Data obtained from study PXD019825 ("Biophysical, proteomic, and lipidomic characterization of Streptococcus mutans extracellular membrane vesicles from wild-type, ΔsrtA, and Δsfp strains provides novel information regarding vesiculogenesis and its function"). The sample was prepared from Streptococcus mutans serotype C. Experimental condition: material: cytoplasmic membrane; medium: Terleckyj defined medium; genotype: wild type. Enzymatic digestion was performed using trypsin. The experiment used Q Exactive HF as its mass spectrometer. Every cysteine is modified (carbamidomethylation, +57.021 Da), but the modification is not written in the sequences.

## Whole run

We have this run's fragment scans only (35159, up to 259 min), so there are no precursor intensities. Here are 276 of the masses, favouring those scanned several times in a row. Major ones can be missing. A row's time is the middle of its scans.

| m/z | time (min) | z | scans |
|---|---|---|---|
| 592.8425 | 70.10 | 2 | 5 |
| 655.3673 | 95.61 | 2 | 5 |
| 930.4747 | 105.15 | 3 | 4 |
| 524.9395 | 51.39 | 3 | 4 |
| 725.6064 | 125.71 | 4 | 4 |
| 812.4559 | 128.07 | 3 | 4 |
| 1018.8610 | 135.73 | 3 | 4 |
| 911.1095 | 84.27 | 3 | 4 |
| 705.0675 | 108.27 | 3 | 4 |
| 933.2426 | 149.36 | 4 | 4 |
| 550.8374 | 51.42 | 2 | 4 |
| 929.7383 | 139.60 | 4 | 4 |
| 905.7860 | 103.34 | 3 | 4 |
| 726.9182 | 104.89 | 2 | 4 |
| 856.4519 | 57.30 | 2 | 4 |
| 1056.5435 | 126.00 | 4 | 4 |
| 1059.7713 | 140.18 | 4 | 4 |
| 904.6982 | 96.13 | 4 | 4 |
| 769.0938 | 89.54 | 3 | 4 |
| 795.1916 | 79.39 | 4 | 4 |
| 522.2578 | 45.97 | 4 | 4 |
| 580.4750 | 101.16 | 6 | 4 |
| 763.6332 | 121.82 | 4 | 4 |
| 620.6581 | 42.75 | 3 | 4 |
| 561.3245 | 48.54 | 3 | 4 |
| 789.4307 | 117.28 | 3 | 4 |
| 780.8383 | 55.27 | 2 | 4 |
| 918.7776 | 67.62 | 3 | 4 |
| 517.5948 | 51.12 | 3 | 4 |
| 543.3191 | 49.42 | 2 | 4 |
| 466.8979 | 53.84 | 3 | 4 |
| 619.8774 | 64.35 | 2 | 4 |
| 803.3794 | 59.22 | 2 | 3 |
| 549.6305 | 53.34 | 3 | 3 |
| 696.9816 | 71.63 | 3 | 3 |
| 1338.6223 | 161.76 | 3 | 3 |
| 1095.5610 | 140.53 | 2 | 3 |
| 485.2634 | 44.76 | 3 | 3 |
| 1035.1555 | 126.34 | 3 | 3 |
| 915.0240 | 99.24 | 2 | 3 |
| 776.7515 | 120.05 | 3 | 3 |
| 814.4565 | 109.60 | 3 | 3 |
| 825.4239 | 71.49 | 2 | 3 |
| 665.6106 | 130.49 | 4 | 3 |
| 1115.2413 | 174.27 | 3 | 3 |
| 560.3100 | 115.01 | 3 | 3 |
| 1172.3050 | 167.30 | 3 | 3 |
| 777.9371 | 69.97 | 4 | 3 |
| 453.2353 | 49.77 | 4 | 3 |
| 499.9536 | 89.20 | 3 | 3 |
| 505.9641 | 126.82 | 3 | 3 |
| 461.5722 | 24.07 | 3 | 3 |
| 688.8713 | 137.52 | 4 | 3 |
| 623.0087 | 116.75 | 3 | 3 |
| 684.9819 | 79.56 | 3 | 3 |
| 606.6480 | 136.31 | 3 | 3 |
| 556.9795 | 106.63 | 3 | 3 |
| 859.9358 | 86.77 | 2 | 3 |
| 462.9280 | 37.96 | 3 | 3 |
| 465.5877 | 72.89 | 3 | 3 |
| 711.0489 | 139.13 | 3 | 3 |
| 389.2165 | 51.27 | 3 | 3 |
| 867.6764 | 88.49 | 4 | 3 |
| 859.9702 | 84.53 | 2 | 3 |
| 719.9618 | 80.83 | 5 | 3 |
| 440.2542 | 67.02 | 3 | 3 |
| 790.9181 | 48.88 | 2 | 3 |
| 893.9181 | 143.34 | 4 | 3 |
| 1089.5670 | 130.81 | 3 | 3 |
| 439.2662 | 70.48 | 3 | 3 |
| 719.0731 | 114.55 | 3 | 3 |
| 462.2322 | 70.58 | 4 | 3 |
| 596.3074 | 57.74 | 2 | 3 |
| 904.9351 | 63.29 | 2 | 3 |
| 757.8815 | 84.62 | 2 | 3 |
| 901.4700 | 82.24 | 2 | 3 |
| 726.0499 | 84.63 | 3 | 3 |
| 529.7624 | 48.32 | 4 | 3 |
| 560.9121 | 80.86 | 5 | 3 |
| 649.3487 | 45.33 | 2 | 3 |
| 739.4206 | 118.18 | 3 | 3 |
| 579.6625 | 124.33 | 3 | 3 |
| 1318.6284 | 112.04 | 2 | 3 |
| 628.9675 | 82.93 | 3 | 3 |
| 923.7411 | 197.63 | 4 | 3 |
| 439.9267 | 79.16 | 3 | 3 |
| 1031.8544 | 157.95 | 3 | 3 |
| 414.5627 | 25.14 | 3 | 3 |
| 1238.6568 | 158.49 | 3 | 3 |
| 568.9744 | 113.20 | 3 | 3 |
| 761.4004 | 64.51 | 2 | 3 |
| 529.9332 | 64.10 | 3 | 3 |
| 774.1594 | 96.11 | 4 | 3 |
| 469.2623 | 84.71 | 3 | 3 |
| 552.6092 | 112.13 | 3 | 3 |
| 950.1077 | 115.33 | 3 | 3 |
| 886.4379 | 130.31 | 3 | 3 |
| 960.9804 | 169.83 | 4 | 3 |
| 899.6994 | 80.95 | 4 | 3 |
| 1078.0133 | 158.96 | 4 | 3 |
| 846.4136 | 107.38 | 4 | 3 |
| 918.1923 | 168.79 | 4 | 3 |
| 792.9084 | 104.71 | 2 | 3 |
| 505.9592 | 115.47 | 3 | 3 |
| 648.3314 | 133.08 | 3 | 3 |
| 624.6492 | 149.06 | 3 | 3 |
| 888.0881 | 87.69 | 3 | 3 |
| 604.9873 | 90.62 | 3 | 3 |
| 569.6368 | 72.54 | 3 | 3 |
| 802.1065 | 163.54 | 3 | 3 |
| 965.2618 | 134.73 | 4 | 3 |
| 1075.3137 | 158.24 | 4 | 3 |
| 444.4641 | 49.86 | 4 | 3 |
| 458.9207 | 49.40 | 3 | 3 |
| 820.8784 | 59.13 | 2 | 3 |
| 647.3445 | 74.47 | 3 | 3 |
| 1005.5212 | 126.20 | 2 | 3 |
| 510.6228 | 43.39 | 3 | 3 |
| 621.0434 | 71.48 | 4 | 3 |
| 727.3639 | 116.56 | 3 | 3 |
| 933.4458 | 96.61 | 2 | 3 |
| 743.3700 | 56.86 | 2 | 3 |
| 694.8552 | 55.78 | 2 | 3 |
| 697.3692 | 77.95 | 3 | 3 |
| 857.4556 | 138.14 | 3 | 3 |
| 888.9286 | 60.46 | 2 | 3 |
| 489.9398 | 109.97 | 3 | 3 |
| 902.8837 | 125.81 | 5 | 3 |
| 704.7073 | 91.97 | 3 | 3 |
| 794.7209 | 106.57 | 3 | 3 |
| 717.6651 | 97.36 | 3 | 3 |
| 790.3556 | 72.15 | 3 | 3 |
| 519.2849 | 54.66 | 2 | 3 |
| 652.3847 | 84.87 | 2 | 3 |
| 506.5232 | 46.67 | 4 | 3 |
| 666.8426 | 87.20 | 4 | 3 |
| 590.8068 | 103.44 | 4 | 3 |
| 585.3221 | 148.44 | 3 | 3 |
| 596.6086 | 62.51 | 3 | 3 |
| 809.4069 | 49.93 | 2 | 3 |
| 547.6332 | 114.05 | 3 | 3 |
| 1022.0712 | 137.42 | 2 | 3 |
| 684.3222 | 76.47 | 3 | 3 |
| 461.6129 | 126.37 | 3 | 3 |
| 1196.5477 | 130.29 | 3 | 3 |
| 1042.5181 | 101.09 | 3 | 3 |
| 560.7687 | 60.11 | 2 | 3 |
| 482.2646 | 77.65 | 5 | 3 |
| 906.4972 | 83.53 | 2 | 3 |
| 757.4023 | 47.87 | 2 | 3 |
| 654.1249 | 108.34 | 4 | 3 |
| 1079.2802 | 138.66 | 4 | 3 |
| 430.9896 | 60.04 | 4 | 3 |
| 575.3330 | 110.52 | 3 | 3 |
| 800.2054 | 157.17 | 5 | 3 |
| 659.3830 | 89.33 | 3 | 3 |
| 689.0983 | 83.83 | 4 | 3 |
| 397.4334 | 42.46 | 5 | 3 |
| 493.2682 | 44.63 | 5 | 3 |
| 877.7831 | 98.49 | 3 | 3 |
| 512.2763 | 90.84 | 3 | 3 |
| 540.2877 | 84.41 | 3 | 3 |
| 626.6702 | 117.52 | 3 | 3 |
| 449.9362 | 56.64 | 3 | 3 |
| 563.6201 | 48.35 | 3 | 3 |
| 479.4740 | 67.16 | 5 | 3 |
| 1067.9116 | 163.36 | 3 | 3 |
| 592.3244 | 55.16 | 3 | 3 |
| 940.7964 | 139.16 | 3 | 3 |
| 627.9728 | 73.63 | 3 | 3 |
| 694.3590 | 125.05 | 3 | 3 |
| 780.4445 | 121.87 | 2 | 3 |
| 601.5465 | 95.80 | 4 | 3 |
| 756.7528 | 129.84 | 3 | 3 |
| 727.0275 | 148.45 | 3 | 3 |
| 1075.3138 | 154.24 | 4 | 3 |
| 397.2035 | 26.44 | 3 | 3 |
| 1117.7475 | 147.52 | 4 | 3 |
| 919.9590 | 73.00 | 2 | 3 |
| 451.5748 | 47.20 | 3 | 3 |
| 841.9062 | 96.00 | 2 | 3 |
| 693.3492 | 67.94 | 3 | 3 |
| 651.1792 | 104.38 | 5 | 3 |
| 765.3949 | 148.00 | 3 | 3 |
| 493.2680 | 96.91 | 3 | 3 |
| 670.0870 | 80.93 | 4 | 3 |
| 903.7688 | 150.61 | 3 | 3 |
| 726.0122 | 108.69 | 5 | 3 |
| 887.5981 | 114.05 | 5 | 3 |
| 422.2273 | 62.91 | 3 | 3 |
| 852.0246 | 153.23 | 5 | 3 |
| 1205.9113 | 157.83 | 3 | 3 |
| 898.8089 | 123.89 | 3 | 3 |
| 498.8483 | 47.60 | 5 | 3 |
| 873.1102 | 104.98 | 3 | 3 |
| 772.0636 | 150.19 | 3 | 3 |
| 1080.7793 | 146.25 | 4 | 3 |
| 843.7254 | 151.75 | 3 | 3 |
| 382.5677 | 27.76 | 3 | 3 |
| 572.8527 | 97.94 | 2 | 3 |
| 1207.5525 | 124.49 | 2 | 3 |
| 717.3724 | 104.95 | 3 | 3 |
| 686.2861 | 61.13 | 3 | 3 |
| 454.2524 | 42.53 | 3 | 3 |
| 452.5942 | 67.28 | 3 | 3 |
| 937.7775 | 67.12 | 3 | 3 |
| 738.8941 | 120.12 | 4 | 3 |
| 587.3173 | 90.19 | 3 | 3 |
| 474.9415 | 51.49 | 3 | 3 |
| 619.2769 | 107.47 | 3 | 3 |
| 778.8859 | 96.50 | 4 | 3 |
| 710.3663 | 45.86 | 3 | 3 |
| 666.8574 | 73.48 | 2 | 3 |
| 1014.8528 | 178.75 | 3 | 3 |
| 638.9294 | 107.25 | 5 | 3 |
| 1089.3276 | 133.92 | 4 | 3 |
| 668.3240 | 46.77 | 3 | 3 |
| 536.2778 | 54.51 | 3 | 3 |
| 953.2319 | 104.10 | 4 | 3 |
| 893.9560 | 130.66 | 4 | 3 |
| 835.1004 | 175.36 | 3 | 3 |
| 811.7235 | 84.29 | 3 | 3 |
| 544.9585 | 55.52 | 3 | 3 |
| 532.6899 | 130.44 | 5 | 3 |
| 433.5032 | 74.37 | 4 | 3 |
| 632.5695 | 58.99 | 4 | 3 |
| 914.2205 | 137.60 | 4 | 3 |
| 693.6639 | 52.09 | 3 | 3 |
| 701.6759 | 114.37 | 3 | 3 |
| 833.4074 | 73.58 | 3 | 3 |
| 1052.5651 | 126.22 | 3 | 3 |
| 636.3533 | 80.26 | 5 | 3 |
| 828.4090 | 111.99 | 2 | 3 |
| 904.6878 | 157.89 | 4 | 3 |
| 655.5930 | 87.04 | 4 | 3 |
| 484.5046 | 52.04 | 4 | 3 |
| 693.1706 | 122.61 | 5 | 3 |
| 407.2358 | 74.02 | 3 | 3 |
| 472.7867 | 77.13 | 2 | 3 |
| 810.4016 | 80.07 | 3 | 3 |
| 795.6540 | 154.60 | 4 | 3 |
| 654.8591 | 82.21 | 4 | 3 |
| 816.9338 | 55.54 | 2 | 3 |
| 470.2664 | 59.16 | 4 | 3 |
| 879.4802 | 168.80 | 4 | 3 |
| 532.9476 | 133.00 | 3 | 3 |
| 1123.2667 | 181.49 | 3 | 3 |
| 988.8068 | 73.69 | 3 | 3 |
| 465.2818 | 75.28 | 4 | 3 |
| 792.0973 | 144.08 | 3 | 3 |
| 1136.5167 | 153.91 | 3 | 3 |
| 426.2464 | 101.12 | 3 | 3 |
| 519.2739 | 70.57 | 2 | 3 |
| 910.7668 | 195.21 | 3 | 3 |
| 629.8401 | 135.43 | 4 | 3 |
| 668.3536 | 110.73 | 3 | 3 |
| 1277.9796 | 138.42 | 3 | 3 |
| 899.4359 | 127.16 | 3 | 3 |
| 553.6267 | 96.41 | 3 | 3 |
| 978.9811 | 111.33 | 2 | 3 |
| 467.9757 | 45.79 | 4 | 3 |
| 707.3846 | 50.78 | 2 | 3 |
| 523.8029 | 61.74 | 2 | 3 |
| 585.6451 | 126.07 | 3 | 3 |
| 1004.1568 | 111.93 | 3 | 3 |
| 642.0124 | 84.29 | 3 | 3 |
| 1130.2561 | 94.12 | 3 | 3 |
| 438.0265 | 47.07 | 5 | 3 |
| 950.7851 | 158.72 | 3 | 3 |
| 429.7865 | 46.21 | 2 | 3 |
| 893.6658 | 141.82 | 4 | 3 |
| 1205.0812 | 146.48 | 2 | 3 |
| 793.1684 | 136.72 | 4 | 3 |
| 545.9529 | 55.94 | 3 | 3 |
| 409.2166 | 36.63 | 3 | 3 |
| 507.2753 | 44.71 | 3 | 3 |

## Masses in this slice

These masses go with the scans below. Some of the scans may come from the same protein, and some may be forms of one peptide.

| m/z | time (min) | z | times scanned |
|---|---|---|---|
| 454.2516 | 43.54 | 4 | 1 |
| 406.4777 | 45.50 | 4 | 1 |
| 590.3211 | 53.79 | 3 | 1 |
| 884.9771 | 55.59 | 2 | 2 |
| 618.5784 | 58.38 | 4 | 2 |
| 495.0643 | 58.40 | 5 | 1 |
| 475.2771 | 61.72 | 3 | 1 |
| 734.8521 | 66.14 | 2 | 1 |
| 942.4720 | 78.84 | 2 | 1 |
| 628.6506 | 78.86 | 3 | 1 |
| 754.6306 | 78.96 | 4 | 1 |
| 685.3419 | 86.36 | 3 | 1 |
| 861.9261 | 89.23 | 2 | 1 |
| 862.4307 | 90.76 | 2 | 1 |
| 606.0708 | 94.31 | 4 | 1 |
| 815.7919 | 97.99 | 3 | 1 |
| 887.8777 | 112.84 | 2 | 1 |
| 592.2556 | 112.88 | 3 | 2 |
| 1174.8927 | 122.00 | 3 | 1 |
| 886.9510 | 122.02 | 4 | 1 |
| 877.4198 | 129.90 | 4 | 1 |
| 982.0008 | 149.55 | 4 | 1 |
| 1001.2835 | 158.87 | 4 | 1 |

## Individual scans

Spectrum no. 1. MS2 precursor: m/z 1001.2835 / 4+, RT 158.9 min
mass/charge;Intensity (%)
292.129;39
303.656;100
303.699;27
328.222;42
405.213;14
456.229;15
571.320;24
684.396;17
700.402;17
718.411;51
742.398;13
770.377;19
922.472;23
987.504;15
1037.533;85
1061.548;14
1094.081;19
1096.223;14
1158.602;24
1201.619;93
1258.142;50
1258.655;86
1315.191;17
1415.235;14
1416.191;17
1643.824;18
Annotated peaks: y(21)^2+ at 1201.62, y(22)^2+ isotope at 1258.66, y(18)^2+ at 1037.53, b(6) at 718.41, y(22)^2+ at 1258.14, b(3) at 328.22, int YQ at 292.13, y(5) at 571.32, y(16)^2+ at 922.47, y(19)^2+ at 1094.08, b(6)-H2O at 700.40, y(6) at 684.40, int PGGML at 456.23, y(25)^2+ at 1415.24, int IYQ at 405.21
Ranking:
#1 TLIYQVPGGMLSNLLSQLTEQGLANRYEEVLAEVPR: 90%
From: Oxaloacetate decarboxylase subunit alpha (IGS65_003125, A0AAX1K426)

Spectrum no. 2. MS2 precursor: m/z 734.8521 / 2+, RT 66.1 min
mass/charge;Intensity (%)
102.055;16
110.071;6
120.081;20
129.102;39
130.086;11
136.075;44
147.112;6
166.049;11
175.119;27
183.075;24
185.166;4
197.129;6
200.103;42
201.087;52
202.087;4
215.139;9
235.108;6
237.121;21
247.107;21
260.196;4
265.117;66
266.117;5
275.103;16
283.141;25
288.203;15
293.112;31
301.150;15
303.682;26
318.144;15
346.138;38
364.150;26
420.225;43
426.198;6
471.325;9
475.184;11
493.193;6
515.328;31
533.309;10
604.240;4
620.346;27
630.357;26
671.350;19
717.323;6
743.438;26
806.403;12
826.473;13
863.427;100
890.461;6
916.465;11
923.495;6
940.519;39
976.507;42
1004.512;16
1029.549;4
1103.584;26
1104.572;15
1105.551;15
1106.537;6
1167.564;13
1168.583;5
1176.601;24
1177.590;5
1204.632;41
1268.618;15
Annotated peaks: y(8) at 863.43, a(2) at 265.12, int AE at 201.09, Imm-Y at 136.08, y(3) at 420.23, y(9) at 976.51, y(1)-H2O at 129.10, b(3)-H2O at 346.14, b(2) at 293.11, y(5) at 620.35, b(3) at 364.15, int AE-H2O at 183.08, a(1) at 102.06, b(2)-H2O at 275.10, y(10) at 1105.55, y(7) at 806.40, b(4)-H2O at 475.18, y(1)-NH3 at 130.09, y(4) at 533.31, int YA at 235.11, b(4) at 493.19, y(1) at 147.11, y(2) at 260.20
Ranking:
#1 EYAEIGADSICIK: 99%
From: Oxaloacetate decarboxylase subunit alpha (IGS65_003125, A0AAX1K426)
Further peaks fit a co-eluting peptide: AQTYNM(+15.99)LDNILR (2+), giving y(1) at 175.12, b(2) at 200.10, y(2) at 288.20, b(3) at 301.15, y(4) at 515.33, y(5) at 630.36, y(6) at 743.44, y(8) at 1004.51, y(10) at 1268.62

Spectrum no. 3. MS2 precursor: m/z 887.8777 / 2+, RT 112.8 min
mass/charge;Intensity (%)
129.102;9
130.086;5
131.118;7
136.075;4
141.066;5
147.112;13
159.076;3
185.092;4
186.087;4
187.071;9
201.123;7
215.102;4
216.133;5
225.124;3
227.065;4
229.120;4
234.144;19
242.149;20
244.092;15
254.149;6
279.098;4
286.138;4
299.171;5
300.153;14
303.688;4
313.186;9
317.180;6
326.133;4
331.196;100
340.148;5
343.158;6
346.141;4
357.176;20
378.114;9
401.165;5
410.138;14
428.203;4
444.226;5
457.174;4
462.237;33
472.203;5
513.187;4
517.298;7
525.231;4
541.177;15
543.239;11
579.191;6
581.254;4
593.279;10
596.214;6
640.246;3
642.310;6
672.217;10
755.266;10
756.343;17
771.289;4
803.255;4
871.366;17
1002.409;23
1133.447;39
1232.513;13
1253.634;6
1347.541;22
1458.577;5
Annotated peaks: y(3) at 331.20, y(9) at 1133.45, y(4) at 462.24, y(8) at 1002.41, y(11) at 1347.54, int DLQ at 357.18, int LQ at 242.15, y(2) at 234.14, y(6) at 756.34, y(7) at 871.37, int MMDY at 541.18, int QD at 244.09, int MDY at 410.14, b(3) at 300.15, y(1) at 147.11, y(10) at 1232.51, b(5) at 543.24, y(5) at 593.28, y(3)-H2O at 313.19, int MMD at 378.11, y(1)-H2O at 129.10, b(2) at 187.07, int DL-CO at 201.12, int QDV at 343.16, b(6) at 642.31, y(1)-NH3 at 130.09, int DLQD at 472.20, y(4)-H2O at 444.23, y(2)-H2O at 216.13, y(12)-NH3 at 1458.58, b(5)-H2O at 525.23, int PS at 185.09, int DL at 229.12, int DV at 215.10, Imm-Y at 136.08, int DVM at 346.14, int DY at 279.10, a(2) at 159.08
Ranking:
#1 ADLQDVMMDYMMPSK: 99%
From: D-alanine--D-alanyl carrier protein ligase (dltA, Q53526)

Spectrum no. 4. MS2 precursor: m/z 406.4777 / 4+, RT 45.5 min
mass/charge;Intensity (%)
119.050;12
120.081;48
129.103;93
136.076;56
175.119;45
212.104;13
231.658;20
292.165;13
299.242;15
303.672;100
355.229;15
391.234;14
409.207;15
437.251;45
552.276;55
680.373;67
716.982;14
Annotated peaks: y(5) at 680.37, Imm-Y at 136.08, y(4) at 552.28, y(3) at 437.25, y(1) at 175.12, b(3) at 391.23, int PN at 212.10, b(2) at 292.17
Ranking:
#1 YKVVPNEIKDYVR: 99%
From: Oxaloacetate decarboxylase subunit alpha (IGS65_003125, A0AAX1K426)

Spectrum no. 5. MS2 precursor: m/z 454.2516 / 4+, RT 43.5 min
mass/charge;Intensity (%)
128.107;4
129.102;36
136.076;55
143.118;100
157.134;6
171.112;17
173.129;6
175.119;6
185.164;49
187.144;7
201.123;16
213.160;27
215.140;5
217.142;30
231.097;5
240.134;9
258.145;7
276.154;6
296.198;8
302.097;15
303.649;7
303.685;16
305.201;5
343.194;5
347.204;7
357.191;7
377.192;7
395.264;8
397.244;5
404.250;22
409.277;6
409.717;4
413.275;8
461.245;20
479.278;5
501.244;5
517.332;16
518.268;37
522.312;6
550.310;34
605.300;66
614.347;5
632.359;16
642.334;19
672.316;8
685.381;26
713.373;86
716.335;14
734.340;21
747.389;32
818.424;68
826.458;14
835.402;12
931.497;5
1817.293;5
Annotated peaks: a(2) at 143.12, y(7) at 818.42, Imm-Y at 136.08, y(1)-H2O at 129.10, y(6) at 747.39, y(3) at 404.25, b(2) at 171.11, y(4) at 517.33, y(5) at 632.36, int ADD at 302.10, int PAA at 240.13, y(2)-H2O at 258.15, int YGR at 377.19, y(2) at 276.15, y(8) at 931.50, y(5)-H2O at 614.35, y(7)^2+ at 409.72
Ranking:
#1 GLYGRPPAAIADDIKEK: 99%
From: Oxaloacetate decarboxylase subunit alpha (IGS65_003125, A0AAX1K426)
Further peaks fit a co-eluting peptide: LVVTITESGNTAR (3+), giving y(1) at 175.12, b(2) at 213.16, y(3) at 347.20, b(4) at 413.28, y(4) at 461.25, y(5) at 518.27, y(6) at 605.30, y(7) at 734.34

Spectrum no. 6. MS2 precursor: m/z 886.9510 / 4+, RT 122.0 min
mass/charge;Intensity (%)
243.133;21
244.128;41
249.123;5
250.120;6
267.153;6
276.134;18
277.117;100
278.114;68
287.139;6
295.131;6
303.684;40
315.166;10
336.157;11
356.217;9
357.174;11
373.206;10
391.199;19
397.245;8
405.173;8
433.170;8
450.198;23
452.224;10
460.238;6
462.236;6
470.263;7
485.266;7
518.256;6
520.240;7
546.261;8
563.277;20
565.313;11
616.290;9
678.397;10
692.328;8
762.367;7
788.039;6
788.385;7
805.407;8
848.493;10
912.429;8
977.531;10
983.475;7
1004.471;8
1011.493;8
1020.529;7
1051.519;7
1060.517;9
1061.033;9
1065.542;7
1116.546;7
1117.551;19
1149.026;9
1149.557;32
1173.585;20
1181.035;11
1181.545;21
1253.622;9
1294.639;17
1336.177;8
Annotated peaks: y(2)-H2O at 277.12, b(4) at 450.20, b(5) at 563.28, int YNI at 391.20, int GAF at 276.13, b(3) at 336.16, int NIE at 357.17, y(11)-NH3 at 1253.62, int IEL at 356.22, y(8) at 912.43, b(6) at 692.33, b(4)-NH3 at 433.17, b(5)-NH3 at 546.26, b(7) at 805.41, b(7)-NH3 at 788.39, int NIEL at 470.26, int YNIE at 520.24, y(2) at 295.13, int AYNI at 462.24
Ranking:
#1 TAYNIELIELLSDKHLEYEKETGAFQLTEF: 60%
From: DNA-directed RNA polymerase subunit epsilon (rpoY, A0AAX1K0I5), if the peptide is right

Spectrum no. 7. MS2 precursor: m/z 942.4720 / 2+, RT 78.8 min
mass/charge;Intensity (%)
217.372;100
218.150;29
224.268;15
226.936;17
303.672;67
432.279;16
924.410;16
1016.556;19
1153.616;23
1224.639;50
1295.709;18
Annotated peaks: y(11) at 1224.64, y(2) at 218.15, y(10) at 1153.62, y(9) at 1016.56, y(12) at 1295.71, y(4) at 432.28
Ranking:
#1 ADSDSLAAHLDQLDLTAK: 90%
From: D-alanine--D-alanyl carrier protein ligase (dltA, Q53526)

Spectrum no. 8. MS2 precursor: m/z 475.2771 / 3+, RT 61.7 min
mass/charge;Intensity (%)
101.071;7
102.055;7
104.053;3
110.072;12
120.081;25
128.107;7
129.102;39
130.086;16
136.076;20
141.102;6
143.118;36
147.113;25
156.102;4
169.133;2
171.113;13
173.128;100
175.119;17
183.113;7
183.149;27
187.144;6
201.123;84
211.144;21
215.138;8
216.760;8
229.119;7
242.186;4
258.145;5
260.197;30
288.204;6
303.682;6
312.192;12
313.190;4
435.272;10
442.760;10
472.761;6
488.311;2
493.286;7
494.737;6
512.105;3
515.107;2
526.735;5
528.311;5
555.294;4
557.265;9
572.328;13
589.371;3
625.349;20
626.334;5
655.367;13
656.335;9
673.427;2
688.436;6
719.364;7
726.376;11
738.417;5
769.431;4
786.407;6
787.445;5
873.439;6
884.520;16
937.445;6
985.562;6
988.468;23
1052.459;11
Annotated peaks: a(2) at 201.12, y(1)-H2O at 129.10, y(2) at 260.20, y(1) at 147.11, y(8) at 884.52, y(1)-NH3 at 130.09, int PLT at 312.19, y(8)^2+ at 442.76, b(2) at 229.12, y(9)^2+ at 493.29, y(9) at 985.56, y(2)-H2O at 242.19, y(6) at 673.43, y(4) at 488.31
Ranking:
#1 DLPLTPNGKIDIK: 99%
From: D-alanine--D-alanyl carrier protein ligase (dltA, Q53526)

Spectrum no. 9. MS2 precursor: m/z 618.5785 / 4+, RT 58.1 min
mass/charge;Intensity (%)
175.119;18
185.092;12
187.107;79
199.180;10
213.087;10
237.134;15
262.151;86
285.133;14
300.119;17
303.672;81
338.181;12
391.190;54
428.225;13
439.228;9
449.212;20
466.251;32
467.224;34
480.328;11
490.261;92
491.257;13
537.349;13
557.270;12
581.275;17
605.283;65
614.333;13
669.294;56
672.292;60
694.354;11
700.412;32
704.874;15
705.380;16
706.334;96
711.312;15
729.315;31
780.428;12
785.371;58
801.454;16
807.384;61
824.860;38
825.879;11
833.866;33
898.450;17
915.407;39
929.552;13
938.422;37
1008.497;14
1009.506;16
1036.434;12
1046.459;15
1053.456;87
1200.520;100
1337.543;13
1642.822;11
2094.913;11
Annotated peaks: y(6) at 672.29, y(7) at 785.37, b(6) at 700.41, b(3)-H2O^2+ at 175.12, y(8) at 898.45, b(13)-NH3^2+ at 705.38, b(7) at 801.45, b(13)-H2O^2+ at 704.87, b(5) at 537.35, b(8) at 929.55, y(4) at 428.23, y(5) at 557.27, b(4) at 480.33
Ranking:
#1 RLPIGYTKPDSPTFIIDESGHK: 90%
From: D-alanine--D-alanyl carrier protein ligase (dltA, Q53526)

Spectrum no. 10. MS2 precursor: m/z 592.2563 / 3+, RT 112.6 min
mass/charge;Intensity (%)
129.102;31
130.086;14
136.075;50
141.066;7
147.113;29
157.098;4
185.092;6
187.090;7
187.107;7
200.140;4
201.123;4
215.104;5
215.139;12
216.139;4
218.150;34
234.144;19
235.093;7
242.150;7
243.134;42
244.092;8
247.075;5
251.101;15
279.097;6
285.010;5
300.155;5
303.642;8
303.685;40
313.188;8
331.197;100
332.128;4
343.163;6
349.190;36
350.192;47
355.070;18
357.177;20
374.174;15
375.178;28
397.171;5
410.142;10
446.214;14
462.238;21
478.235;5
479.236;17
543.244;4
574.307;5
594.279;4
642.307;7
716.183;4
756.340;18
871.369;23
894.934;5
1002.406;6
Same neutral mass as scan 3, in a different charge state and at about the same time. The peaks in common include scan 3's b(6), y(1), y(2), y(3), y(4), y(6), y(7) and y(8).
Annotated peaks: y(3) at 331.20, Imm-Y at 136.08, y(1)-H2O at 129.10, y(1) at 147.11, y(7) at 871.37, y(4) at 462.24, int DLQ at 357.18, y(2) at 234.14, y(6) at 756.34, y(1)-NH3 at 130.09, y(3)-H2O at 313.19, b(6) at 642.31, y(8) at 1002.41, int QDV at 343.16, b(3) at 300.16, y(3)-H2O^2+ at 157.10, b(5) at 543.24
Ranking:
#1 ADLQDVMMDYMMPSK: 99%
From: D-alanine--D-alanyl carrier protein ligase (dltA, Q53526)

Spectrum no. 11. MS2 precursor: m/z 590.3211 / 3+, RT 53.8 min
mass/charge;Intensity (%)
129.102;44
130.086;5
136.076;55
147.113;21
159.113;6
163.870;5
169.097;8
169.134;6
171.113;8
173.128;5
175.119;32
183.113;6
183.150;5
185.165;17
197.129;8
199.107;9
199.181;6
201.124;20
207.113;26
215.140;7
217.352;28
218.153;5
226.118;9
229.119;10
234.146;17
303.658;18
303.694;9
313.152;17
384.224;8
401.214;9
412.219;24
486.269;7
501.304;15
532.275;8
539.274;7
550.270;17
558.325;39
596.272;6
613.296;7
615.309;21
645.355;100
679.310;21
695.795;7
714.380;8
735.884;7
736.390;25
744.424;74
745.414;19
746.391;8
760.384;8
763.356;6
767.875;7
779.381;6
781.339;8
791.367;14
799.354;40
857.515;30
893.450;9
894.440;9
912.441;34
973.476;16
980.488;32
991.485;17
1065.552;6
Annotated peaks: y(7) at 645.36, y(8) at 744.42, y(1)-H2O at 129.10, b(8) at 799.35, y(6) at 558.33, b(9) at 912.44, y(9) at 857.52, y(1) at 147.11, int SGPA at 313.15, y(2) at 234.15, y(5) at 501.30, int GPA at 226.12, b(9)-H2O at 894.44, b(8)-H2O at 781.34, b(6) at 613.30, b(6)-NH3 at 596.27, y(1)-NH3 at 130.09
Ranking:
#1 LAN(+0.98)GQQGEIIVSGPAVSK: 80%
#2 LANGQQ(+0.98)GEIIVSGPAVSK: 10%
#3 LANGQ(+0.98)QGEIIVSGPAVSK: 5%
The peaks do not settle the modification site.
From: D-alanine--D-alanyl carrier protein ligase (dltA, Q53526)

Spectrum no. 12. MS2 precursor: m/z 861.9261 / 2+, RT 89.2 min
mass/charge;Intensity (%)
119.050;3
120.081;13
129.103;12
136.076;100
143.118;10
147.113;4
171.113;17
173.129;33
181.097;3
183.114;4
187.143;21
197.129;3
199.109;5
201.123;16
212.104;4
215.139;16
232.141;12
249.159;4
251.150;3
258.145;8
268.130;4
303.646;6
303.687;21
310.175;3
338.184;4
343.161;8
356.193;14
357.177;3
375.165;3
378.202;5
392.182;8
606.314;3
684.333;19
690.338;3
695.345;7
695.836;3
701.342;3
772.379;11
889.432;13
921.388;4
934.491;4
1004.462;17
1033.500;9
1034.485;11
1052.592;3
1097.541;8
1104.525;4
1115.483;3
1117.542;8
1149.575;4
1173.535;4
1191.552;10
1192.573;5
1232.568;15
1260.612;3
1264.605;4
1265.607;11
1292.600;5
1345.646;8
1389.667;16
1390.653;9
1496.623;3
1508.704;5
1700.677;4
Annotated peaks: Imm-Y at 136.08, a(2) at 187.14, y(9) at 1004.46, b(2) at 215.14, y(11) at 1232.57, y(8) at 889.43, y(2) at 232.14, b(9) at 1033.50, int YLD at 392.18, y(10) at 1117.54, y(12) at 1345.65, y(13) at 1508.70, b(3) at 378.20, b(5) at 606.31, b(2)-H2O at 197.13, y(6) at 690.34
Ranking:
#1 TLYLDIDAQTELDGR: 90%
From: DNA-directed RNA polymerase subunit epsilon (rpoY, A0AAX1K0I5)

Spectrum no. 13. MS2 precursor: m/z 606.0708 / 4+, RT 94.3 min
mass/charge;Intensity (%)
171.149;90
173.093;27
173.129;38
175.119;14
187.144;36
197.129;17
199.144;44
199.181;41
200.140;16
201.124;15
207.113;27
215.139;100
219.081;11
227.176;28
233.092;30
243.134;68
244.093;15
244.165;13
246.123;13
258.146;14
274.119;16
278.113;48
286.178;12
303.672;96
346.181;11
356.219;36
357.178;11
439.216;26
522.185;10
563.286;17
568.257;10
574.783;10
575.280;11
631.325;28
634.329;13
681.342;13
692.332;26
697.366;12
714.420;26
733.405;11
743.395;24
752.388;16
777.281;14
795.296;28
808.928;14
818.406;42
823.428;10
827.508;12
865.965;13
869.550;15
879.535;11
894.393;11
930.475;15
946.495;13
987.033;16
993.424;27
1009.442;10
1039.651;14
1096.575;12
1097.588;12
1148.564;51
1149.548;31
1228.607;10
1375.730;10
Annotated peaks: y(9) at 1148.56, y(6) at 818.41, int IEL at 356.22, y(10)^2+ at 631.33, b(2) at 173.09, b(6) at 692.33, y(3) at 439.22, y(12)-H2O^2+ at 743.40, b(5) at 563.29, y(12)^2+ at 752.39, y(13)^2+ at 808.93, y(2)-H2O at 258.15, y(5) at 681.34, y(7) at 946.50, y(9)^2+ isotope at 575.28, int NIE at 357.18, y(9)^2+ at 574.78, y(4) at 568.26
Ranking:
#1 TAYNIELIELLSDKHLEYEK: 99%
From: DNA-directed RNA polymerase subunit epsilon (rpoY, A0AAX1K0I5)

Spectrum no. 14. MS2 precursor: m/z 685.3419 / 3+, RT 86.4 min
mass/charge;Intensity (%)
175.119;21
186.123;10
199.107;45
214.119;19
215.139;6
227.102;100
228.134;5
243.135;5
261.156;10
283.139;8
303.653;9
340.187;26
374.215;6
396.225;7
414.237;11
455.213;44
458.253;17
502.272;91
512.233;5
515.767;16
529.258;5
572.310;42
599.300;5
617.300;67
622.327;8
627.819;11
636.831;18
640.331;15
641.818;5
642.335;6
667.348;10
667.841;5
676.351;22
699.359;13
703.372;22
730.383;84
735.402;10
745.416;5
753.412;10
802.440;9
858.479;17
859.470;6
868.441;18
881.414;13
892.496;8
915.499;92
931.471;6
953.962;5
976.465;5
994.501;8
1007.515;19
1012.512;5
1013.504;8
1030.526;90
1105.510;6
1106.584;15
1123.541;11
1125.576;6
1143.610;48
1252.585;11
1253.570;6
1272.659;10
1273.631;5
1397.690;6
Annotated peaks: y(6) at 703.37, b(7) at 881.41, y(12)-H2O^2+ at 699.36, b(10) at 1252.59, b(9) at 1123.54, y(2) at 261.16, y(7) at 802.44, b(8) at 994.50, y(8) at 931.47
Ranking:
#1 FN(+0.98)GYRIELEEVSQNLNK: 40%
From: D-alanine--D-alanyl carrier protein ligase (dltA, Q53526), if the peptide is right

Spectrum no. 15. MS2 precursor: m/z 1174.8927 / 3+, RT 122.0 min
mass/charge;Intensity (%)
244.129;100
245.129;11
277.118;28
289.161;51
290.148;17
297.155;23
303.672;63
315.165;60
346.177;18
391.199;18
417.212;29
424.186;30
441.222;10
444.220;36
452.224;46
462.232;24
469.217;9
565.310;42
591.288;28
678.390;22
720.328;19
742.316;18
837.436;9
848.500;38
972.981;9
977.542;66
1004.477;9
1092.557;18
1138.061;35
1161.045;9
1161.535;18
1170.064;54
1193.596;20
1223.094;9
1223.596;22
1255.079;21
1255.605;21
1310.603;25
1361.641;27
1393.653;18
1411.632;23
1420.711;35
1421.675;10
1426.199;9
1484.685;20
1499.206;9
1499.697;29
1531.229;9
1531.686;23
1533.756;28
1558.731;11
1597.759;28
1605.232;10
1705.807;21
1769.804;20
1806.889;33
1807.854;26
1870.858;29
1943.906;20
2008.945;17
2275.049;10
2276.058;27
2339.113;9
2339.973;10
Annotated peaks: b(3) at 244.13, y(9) at 977.54, b(4) at 315.17, y(22)^2+ at 1170.06, y(3) at 289.16, y(4) at 452.22, y(5) at 565.31, y(8) at 848.50, b(5)-H2O at 444.22, y(14)-CH4SO at 1420.71, y(18)-CH4SO at 1806.89, int FFE at 424.19, y(28)-CH4SO^2+ isotope at 1499.70, y(18) at 1870.86, b(6)-H2O at 591.29, int FE at 277.12, y(15) at 1597.76, y(25)-H2O^2+ at 1310.60, b(5) at 462.23, b(4)-H2O at 297.16, y(6) at 678.39, y(11) at 1193.60, y(14) at 1484.69, y(17) at 1769.80, b(7)-H2O at 720.33, y(10) at 1092.56, int LYGG at 391.20, y(22)-NH3^2+ at 1161.54, int AAF at 290.15, y(22) at 2339.11, y(22)-H2O^2+ at 1161.05, y(28)^2+ at 1531.23, y(19)^2+ at 1004.48, int PAYH at 469.22, y(28)-CH4SO^2+ at 1499.21
Ranking:
#1 TAAAFFEFEGLPAYHTGDLGSM(+15.99)TDEGLLLYGGR: 99%
From: D-alanine--D-alanyl carrier protein ligase (dltA, Q53526)

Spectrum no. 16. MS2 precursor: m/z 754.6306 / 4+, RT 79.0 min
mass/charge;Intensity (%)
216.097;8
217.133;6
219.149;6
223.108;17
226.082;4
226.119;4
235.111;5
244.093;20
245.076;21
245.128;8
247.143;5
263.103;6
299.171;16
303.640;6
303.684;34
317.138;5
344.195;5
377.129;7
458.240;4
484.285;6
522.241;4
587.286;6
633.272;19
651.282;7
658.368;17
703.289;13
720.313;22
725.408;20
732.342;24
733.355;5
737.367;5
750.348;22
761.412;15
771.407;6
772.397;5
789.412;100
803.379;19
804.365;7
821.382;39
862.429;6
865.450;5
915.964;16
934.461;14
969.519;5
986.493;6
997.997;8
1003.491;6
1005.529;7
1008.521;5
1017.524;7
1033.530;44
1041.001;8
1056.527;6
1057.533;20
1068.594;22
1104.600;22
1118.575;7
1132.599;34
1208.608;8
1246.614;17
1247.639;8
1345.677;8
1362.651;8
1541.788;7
Annotated peaks: b(9) at 821.38, b(8)-H2O at 732.34, b(8) at 750.35, b(7)-H2O at 633.27, b(9)-H2O at 803.38, y(22)^2+ at 1246.61, int AQV at 299.17, y(16)^2+ at 915.96, b(10) at 934.46, y(18)^2+ at 1041.00, y(10) at 1208.61, y(11) at 1345.68, b(7) at 651.28, b(9)-NH3 at 804.37, y(13) at 1541.79, y(13)^2+ at 771.41, y(4) at 484.29, b(11)-H2O at 1003.49, y(15)^2+ at 865.45, y(8) at 1008.52, b(7)-H2O^2+ at 317.14
Ranking:
#1 EAGGHAQVAISYTTSPVHTVDYFVHLSK isolated at M+1: 90%
From: Oxaloacetate decarboxylase subunit alpha (IGS65_003125, A0AAX1K426)

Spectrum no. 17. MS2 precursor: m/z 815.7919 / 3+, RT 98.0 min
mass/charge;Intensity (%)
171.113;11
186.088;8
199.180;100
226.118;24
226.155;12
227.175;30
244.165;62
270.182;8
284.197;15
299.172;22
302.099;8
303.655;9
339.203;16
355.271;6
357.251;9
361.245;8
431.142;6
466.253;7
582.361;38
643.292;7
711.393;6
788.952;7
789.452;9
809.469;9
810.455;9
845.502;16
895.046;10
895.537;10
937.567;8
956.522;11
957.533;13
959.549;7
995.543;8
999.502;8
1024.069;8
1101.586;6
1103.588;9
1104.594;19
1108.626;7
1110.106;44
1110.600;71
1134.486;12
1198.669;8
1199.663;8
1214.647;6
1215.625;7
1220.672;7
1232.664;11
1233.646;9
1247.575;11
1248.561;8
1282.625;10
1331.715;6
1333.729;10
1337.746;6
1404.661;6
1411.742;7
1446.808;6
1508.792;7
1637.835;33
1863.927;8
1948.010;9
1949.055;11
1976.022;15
Annotated peaks: a(2) at 199.18, y(20)^2+ isotope at 1110.60, y(2) at 244.17, y(20)^2+ at 1110.11, y(5) at 582.36, b(2) at 227.18, int PQ at 226.12, int PQL at 339.20, y(15)^2+ at 845.50, b(3) at 284.20, y(2)-H2O at 226.16, int IG at 171.11, y(16)^2+ at 895.05, y(3) at 357.25, y(14)^2+ isotope at 789.45, y(8) at 937.57, int GDE at 302.10, y(18)^2+ at 1024.07, y(14)^2+ at 788.95, y(17)^2+ at 959.55, b(14) at 1508.79, y(11) at 1220.67, int GDEE at 431.14, y(6) at 711.39, b(20)^2+ at 1101.59
Ranking:
#1 IIGDEEVITVRPADLIEPQLPK: 99%
From: Oxaloacetate decarboxylase subunit alpha (IGS65_003125, A0AAX1K426)

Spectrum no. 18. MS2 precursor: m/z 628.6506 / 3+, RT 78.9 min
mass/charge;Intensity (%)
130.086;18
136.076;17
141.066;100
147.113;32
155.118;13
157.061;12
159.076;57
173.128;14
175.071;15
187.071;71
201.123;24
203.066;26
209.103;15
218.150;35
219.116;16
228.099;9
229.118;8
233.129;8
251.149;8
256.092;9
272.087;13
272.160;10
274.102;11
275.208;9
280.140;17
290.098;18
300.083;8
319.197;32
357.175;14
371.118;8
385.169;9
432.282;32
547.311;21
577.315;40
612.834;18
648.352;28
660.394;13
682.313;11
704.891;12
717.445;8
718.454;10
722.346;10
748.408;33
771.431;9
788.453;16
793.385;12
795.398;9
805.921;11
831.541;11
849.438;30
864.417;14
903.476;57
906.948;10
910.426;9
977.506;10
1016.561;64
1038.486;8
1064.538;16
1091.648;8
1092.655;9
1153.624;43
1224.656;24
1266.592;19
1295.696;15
The same neutral mass as scan 7, at another charge and at about the same time. The peaks in common include scan 7's y(2), y(4), y(9), y(10), y(11) and y(12).
Annotated peaks: b(2) at 187.07, y(9) at 1016.56, a(2) at 159.08, y(8) at 903.48, y(10) at 1153.62, y(10)^2+ at 577.32, y(2) at 218.15, y(14)^2+ at 748.41, y(4) at 432.28, y(1) at 147.11, y(3) at 319.20, y(16)^2+ at 849.44, y(12)^2+ at 648.35, int DS at 203.07, y(2)-NH3 at 201.12, y(11) at 1224.66, y(5) at 547.31, y(11)^2+ at 612.83, y(1)-NH3 at 130.09, int SDS at 290.10, int AAH at 280.14, y(7) at 788.45, int DS-CO at 175.07, int AH at 209.10, y(12) at 1295.70, int LDQ at 357.18, y(6) at 660.39, int SDS-H2O at 272.09, y(13)^2+ at 704.89, y(15)^2+ at 805.92, b(3) at 274.10, int SLA at 272.16, y(17)^2+ at 906.95, y(7)-NH3 at 771.43, b(3)-H2O at 256.09, int LD at 229.12, b(4)-H2O at 371.12, int HL at 251.15
Ranking:
#1 ADSDSLAAHLDQLDLTAK: 99%
From: D-alanine--D-alanyl carrier protein ligase (dltA, Q53526)

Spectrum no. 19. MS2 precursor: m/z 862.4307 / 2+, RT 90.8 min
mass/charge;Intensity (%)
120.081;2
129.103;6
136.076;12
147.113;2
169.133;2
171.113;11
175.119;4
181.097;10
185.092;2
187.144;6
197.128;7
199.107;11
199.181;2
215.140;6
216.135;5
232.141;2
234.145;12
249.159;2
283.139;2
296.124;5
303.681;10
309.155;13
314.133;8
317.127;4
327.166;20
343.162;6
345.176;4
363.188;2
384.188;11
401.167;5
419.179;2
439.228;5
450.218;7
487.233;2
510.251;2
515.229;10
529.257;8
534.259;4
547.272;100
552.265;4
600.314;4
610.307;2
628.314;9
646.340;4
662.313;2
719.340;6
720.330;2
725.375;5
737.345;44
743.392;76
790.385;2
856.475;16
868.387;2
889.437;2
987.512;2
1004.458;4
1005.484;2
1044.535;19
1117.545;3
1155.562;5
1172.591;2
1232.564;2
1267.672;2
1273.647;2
Annotated peaks: Imm-Y at 136.08, b(2)-H2O at 197.13, a(2) at 187.14, b(2) at 215.14, y(1) at 175.12, y(9) at 1004.46, y(10) at 1117.55, y(8) at 889.44, y(11) at 1232.56, y(2) at 232.14
Ranking:
#1 TLYLDIDAQTELDGR isolated at M+1: 65%
From: DNA-directed RNA polymerase subunit epsilon (rpoY, A0AAX1K0I5), if the peptide is right

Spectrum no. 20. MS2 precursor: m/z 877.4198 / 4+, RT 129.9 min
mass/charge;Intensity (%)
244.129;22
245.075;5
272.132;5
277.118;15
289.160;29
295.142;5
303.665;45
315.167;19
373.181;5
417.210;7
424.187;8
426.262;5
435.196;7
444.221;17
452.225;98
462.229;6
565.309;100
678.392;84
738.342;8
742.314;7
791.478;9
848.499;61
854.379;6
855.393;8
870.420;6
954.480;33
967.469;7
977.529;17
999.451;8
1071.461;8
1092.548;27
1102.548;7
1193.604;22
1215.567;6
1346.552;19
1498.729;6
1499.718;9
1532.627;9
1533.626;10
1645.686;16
Against scan 15, this peptide measures about 16.01 Da lighter. Recurring here: scan 15's y(3), y(4), y(5), y(6), y(8), y(9), y(10) and y(11).
Annotated peaks: y(5) at 565.31, y(4) at 452.23, y(6) at 678.39, y(8) at 848.50, y(3) at 289.16, y(10) at 1092.55, y(11) at 1193.60, b(3) at 244.13, b(4) at 315.17, y(9) at 977.53, b(5)-H2O at 444.22, int FE at 277.12, y(7) at 791.48, int FFE at 424.19, b(10) at 1071.46, b(7) at 738.34, y(4)-NH3 at 435.20, b(5) at 462.23, int FF at 295.14, int DE at 245.08, y(3)-NH3 at 272.13
Ranking:
#1 TAAAFFEFEGLPAYHTGDLGSMTDEGLLLYGGR: 90%
From: D-alanine--D-alanyl carrier protein ligase (dltA, Q53526)

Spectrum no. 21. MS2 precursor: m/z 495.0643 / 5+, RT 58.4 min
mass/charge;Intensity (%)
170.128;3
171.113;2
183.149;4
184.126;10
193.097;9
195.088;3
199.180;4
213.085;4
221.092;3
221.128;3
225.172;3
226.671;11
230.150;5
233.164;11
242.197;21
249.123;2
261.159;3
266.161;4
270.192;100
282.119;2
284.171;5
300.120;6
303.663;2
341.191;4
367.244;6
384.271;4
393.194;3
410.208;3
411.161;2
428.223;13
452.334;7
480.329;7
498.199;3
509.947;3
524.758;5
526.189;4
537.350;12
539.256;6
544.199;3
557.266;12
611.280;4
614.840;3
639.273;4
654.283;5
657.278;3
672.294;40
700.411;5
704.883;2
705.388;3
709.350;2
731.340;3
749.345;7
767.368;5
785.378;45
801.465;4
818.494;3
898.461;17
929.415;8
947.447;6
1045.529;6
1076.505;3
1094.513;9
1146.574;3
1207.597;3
The same neutral mass as scan 9, at another charge and at about the same time. The peaks in common include scan 9's b(5), b(6), b(7), y(4), y(5), y(6), y(7) and y(8).
Annotated peaks: b(2) at 270.19, y(7) at 785.38, y(6) at 672.29, a(2) at 242.20, y(8) at 898.46, y(4) at 428.22, b(5) at 537.35, y(5) at 557.27, int FI-CO at 233.16, b(3)^2+ at 184.13, int GY-CO at 193.10, b(4) at 480.33, a(4) at 452.33, b(3) at 367.24, y(9) at 1045.53, int PDS at 300.12, y(5)-H2O at 539.26, y(6)-H2O at 654.28, b(6) at 700.41, y(2) at 284.17, y(7)-H2O at 767.37, int TK at 230.15, y(3) at 341.19, b(7) at 801.47, int PD at 213.09, y(2)-H2O at 266.16, int TF-CO at 221.13, int GY at 221.09, y(7)^2+ at 393.19, int FI at 261.16, int GH at 195.09, b(11)^2+ at 614.84, y(10) at 1146.57, b(13)-H2O^2+ isotope at 705.39, int TF at 249.12, int IG at 171.11, int SGH at 282.12, int ESGH at 411.16, b(13)-H2O^2+ at 704.88
Ranking:
#1 RLPIGYTKPDSPTFIIDESGHK: 99%
From: D-alanine--D-alanyl carrier protein ligase (dltA, Q53526)

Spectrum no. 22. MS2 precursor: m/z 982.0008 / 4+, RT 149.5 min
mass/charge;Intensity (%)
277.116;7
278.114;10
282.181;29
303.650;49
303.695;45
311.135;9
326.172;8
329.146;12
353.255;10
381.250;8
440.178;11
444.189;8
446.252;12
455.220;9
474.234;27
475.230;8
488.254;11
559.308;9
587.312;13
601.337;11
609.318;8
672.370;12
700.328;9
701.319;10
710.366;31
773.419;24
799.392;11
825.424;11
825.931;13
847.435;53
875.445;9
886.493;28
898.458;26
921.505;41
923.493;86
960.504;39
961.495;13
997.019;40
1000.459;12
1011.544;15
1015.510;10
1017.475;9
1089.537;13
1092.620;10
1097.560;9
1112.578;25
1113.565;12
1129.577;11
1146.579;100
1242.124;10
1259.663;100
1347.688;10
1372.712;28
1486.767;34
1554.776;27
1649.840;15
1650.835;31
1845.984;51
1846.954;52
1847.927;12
Annotated peaks: y(11) at 1259.66, y(10) at 1146.58, y(16)^2+ at 923.49, y(7) at 847.44, y(16) at 1845.98, y(17)^2+ at 997.02, y(8) at 960.50, y(13) at 1486.77, y(6) at 710.37, y(12) at 1372.71, b(8) at 886.49, int PVYN at 474.23, b(10)-NH3 at 1112.58, b(7) at 773.42, y(14) at 1649.84, y(14)^2+ isotope at 825.93, int PVYNI at 587.31, y(9) at 1089.54, y(4) at 446.25, b(6) at 672.37, int AQE at 329.15, b(10) at 1129.58, b(5) at 601.34, y(14)^2+ at 825.42, b(4) at 488.25, b(12) at 1347.69, int YN at 278.11, int AQE-H2O at 311.14, y(5) at 609.32, int EF at 277.12
Ranking:
#1 IKDMIATIENFAQEQAEFPVYNILGEIHTYGELK: 99%
From: D-alanine--D-alanyl carrier protein ligase (dltA, Q53526)

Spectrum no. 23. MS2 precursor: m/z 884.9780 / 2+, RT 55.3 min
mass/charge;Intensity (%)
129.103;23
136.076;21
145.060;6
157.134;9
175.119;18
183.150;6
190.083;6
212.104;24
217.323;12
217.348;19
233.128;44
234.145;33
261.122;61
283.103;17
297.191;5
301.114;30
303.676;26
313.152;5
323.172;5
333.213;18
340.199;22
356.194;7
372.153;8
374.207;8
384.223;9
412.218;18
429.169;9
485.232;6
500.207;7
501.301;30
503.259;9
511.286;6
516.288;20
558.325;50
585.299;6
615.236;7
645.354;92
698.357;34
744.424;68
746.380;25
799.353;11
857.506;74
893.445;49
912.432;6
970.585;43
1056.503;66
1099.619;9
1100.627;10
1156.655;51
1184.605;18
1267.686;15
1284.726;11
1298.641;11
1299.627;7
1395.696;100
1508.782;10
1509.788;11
Annotated peaks: y(7) at 645.35, y(9) at 857.51, y(8) at 744.42, y(12) at 1156.66, y(6) at 558.33, y(10) at 970.59, y(2) at 234.15, int N(+0.98)GQ at 301.11, y(5) at 501.30, y(1)-H2O at 129.10, y(3) at 333.21, y(13)-NH3 at 1267.69, y(13) at 1284.73, b(8) at 799.35, y(11) isotope at 1100.63, a(2) at 157.13, int N(+0.98)GQQ at 429.17, y(11) at 1099.62, int AN(+0.98)GQ at 372.15, b(9) at 912.43, b(5) at 485.23, int SGPA at 313.15
Ranking:
#1 LAN(+0.98)GQQGEIIVSGPAVSK: 60%
#2 LANGQ(+0.98)QGEIIVSGPAVSK: 35%
The peaks do not settle the modification site.
From: D-alanine--D-alanyl carrier protein ligase (dltA, Q53526)

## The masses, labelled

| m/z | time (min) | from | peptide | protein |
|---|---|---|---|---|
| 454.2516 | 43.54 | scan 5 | GLYGRPPAAIADDIKEK | Oxaloacetate decarboxylase subunit alpha (A0AAX1K426) |
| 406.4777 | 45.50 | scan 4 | YKVVPNEIKDYVR | Oxaloacetate decarboxylase subunit alpha (A0AAX1K426) |
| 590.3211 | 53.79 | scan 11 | LAN(+0.98)GQQGEIIVSGPAVSK (site uncertain) | dltA |
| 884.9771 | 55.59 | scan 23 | LAN(+0.98)GQQGEIIVSGPAVSK (site uncertain) | dltA |
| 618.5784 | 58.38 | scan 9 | RLPIGYTKPDSPTFIIDESGHK | dltA |
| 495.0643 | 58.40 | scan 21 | RLPIGYTKPDSPTFIIDESGHK | dltA |
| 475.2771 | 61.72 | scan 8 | DLPLTPNGKIDIK | dltA |
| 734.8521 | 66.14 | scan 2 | EYAEIGADSICIK | Oxaloacetate decarboxylase subunit alpha (A0AAX1K426) |
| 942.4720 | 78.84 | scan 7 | ADSDSLAAHLDQLDLTAK | dltA |
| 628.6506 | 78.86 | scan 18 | ADSDSLAAHLDQLDLTAK | dltA |
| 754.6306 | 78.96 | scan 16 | EAGGHAQVAISYTTSPVHTVDYFVHLSK isolated at M+1 | Oxaloacetate decarboxylase subunit alpha (A0AAX1K426) |
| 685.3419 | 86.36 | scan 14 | FN(+0.98)GYRIELEEVSQNLNK (only a guess) | dltA, if the peptide is right |
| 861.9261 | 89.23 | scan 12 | TLYLDIDAQTELDGR | rpoY |
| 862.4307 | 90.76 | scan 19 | TLYLDIDAQTELDGR isolated at M+1 (uncertain) | rpoY, if the peptide is right |
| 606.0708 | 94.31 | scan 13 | TAYNIELIELLSDKHLEYEK | rpoY |
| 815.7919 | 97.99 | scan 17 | IIGDEEVITVRPADLIEPQLPK | Oxaloacetate decarboxylase subunit alpha (A0AAX1K426) |
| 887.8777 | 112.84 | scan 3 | ADLQDVMMDYMMPSK | dltA |
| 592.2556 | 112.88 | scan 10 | ADLQDVMMDYMMPSK | dltA |
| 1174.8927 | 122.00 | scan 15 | TAAAFFEFEGLPAYHTGDLGSM(+15.99)TDEGLLLYGGR | dltA |
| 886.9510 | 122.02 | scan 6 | TAYNIELIELLSDKHLEYEKETGAFQLTEF (uncertain) | rpoY, if the peptide is right |
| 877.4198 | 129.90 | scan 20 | TAAAFFEFEGLPAYHTGDLGSMTDEGLLLYGGR | dltA |
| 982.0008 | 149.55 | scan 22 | IKDMIATIENFAQEQAEFPVYNILGEIHTYGELK | dltA |
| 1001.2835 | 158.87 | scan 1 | TLIYQVPGGMLSNLLSQLTEQGLANRYEEVLAEVPR | Oxaloacetate decarboxylase subunit alpha (A0AAX1K426) |

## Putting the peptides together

- Scans 1, 2, 4, 5, 16 and 17: 6 peptides of Oxaloacetate decarboxylase subunit alpha (IGS65_003125, A0AAX1K426). These scans cover residues 134-174, 294-329 and 361-412 of its 463 residues.
- Scans 3, 7, 8, 9, 10, 11, 15, 18, 20, 21, 22 and 23: 7 peptides of D-alanine--D-alanyl carrier protein ligase (dltA, Q53526). These scans cover residues 6-57, 324-363, 372-404, 475-489 and 495-507 of its 516 residues. Scan 14 may belong here too.
- Scans 12 and 13: 2 peptides of DNA-directed RNA polymerase subunit epsilon (rpoY, A0AAX1K0I5). These scans cover residues 22-36 and 47-66 of its 76 residues. Scans 6 and 19 may belong here too.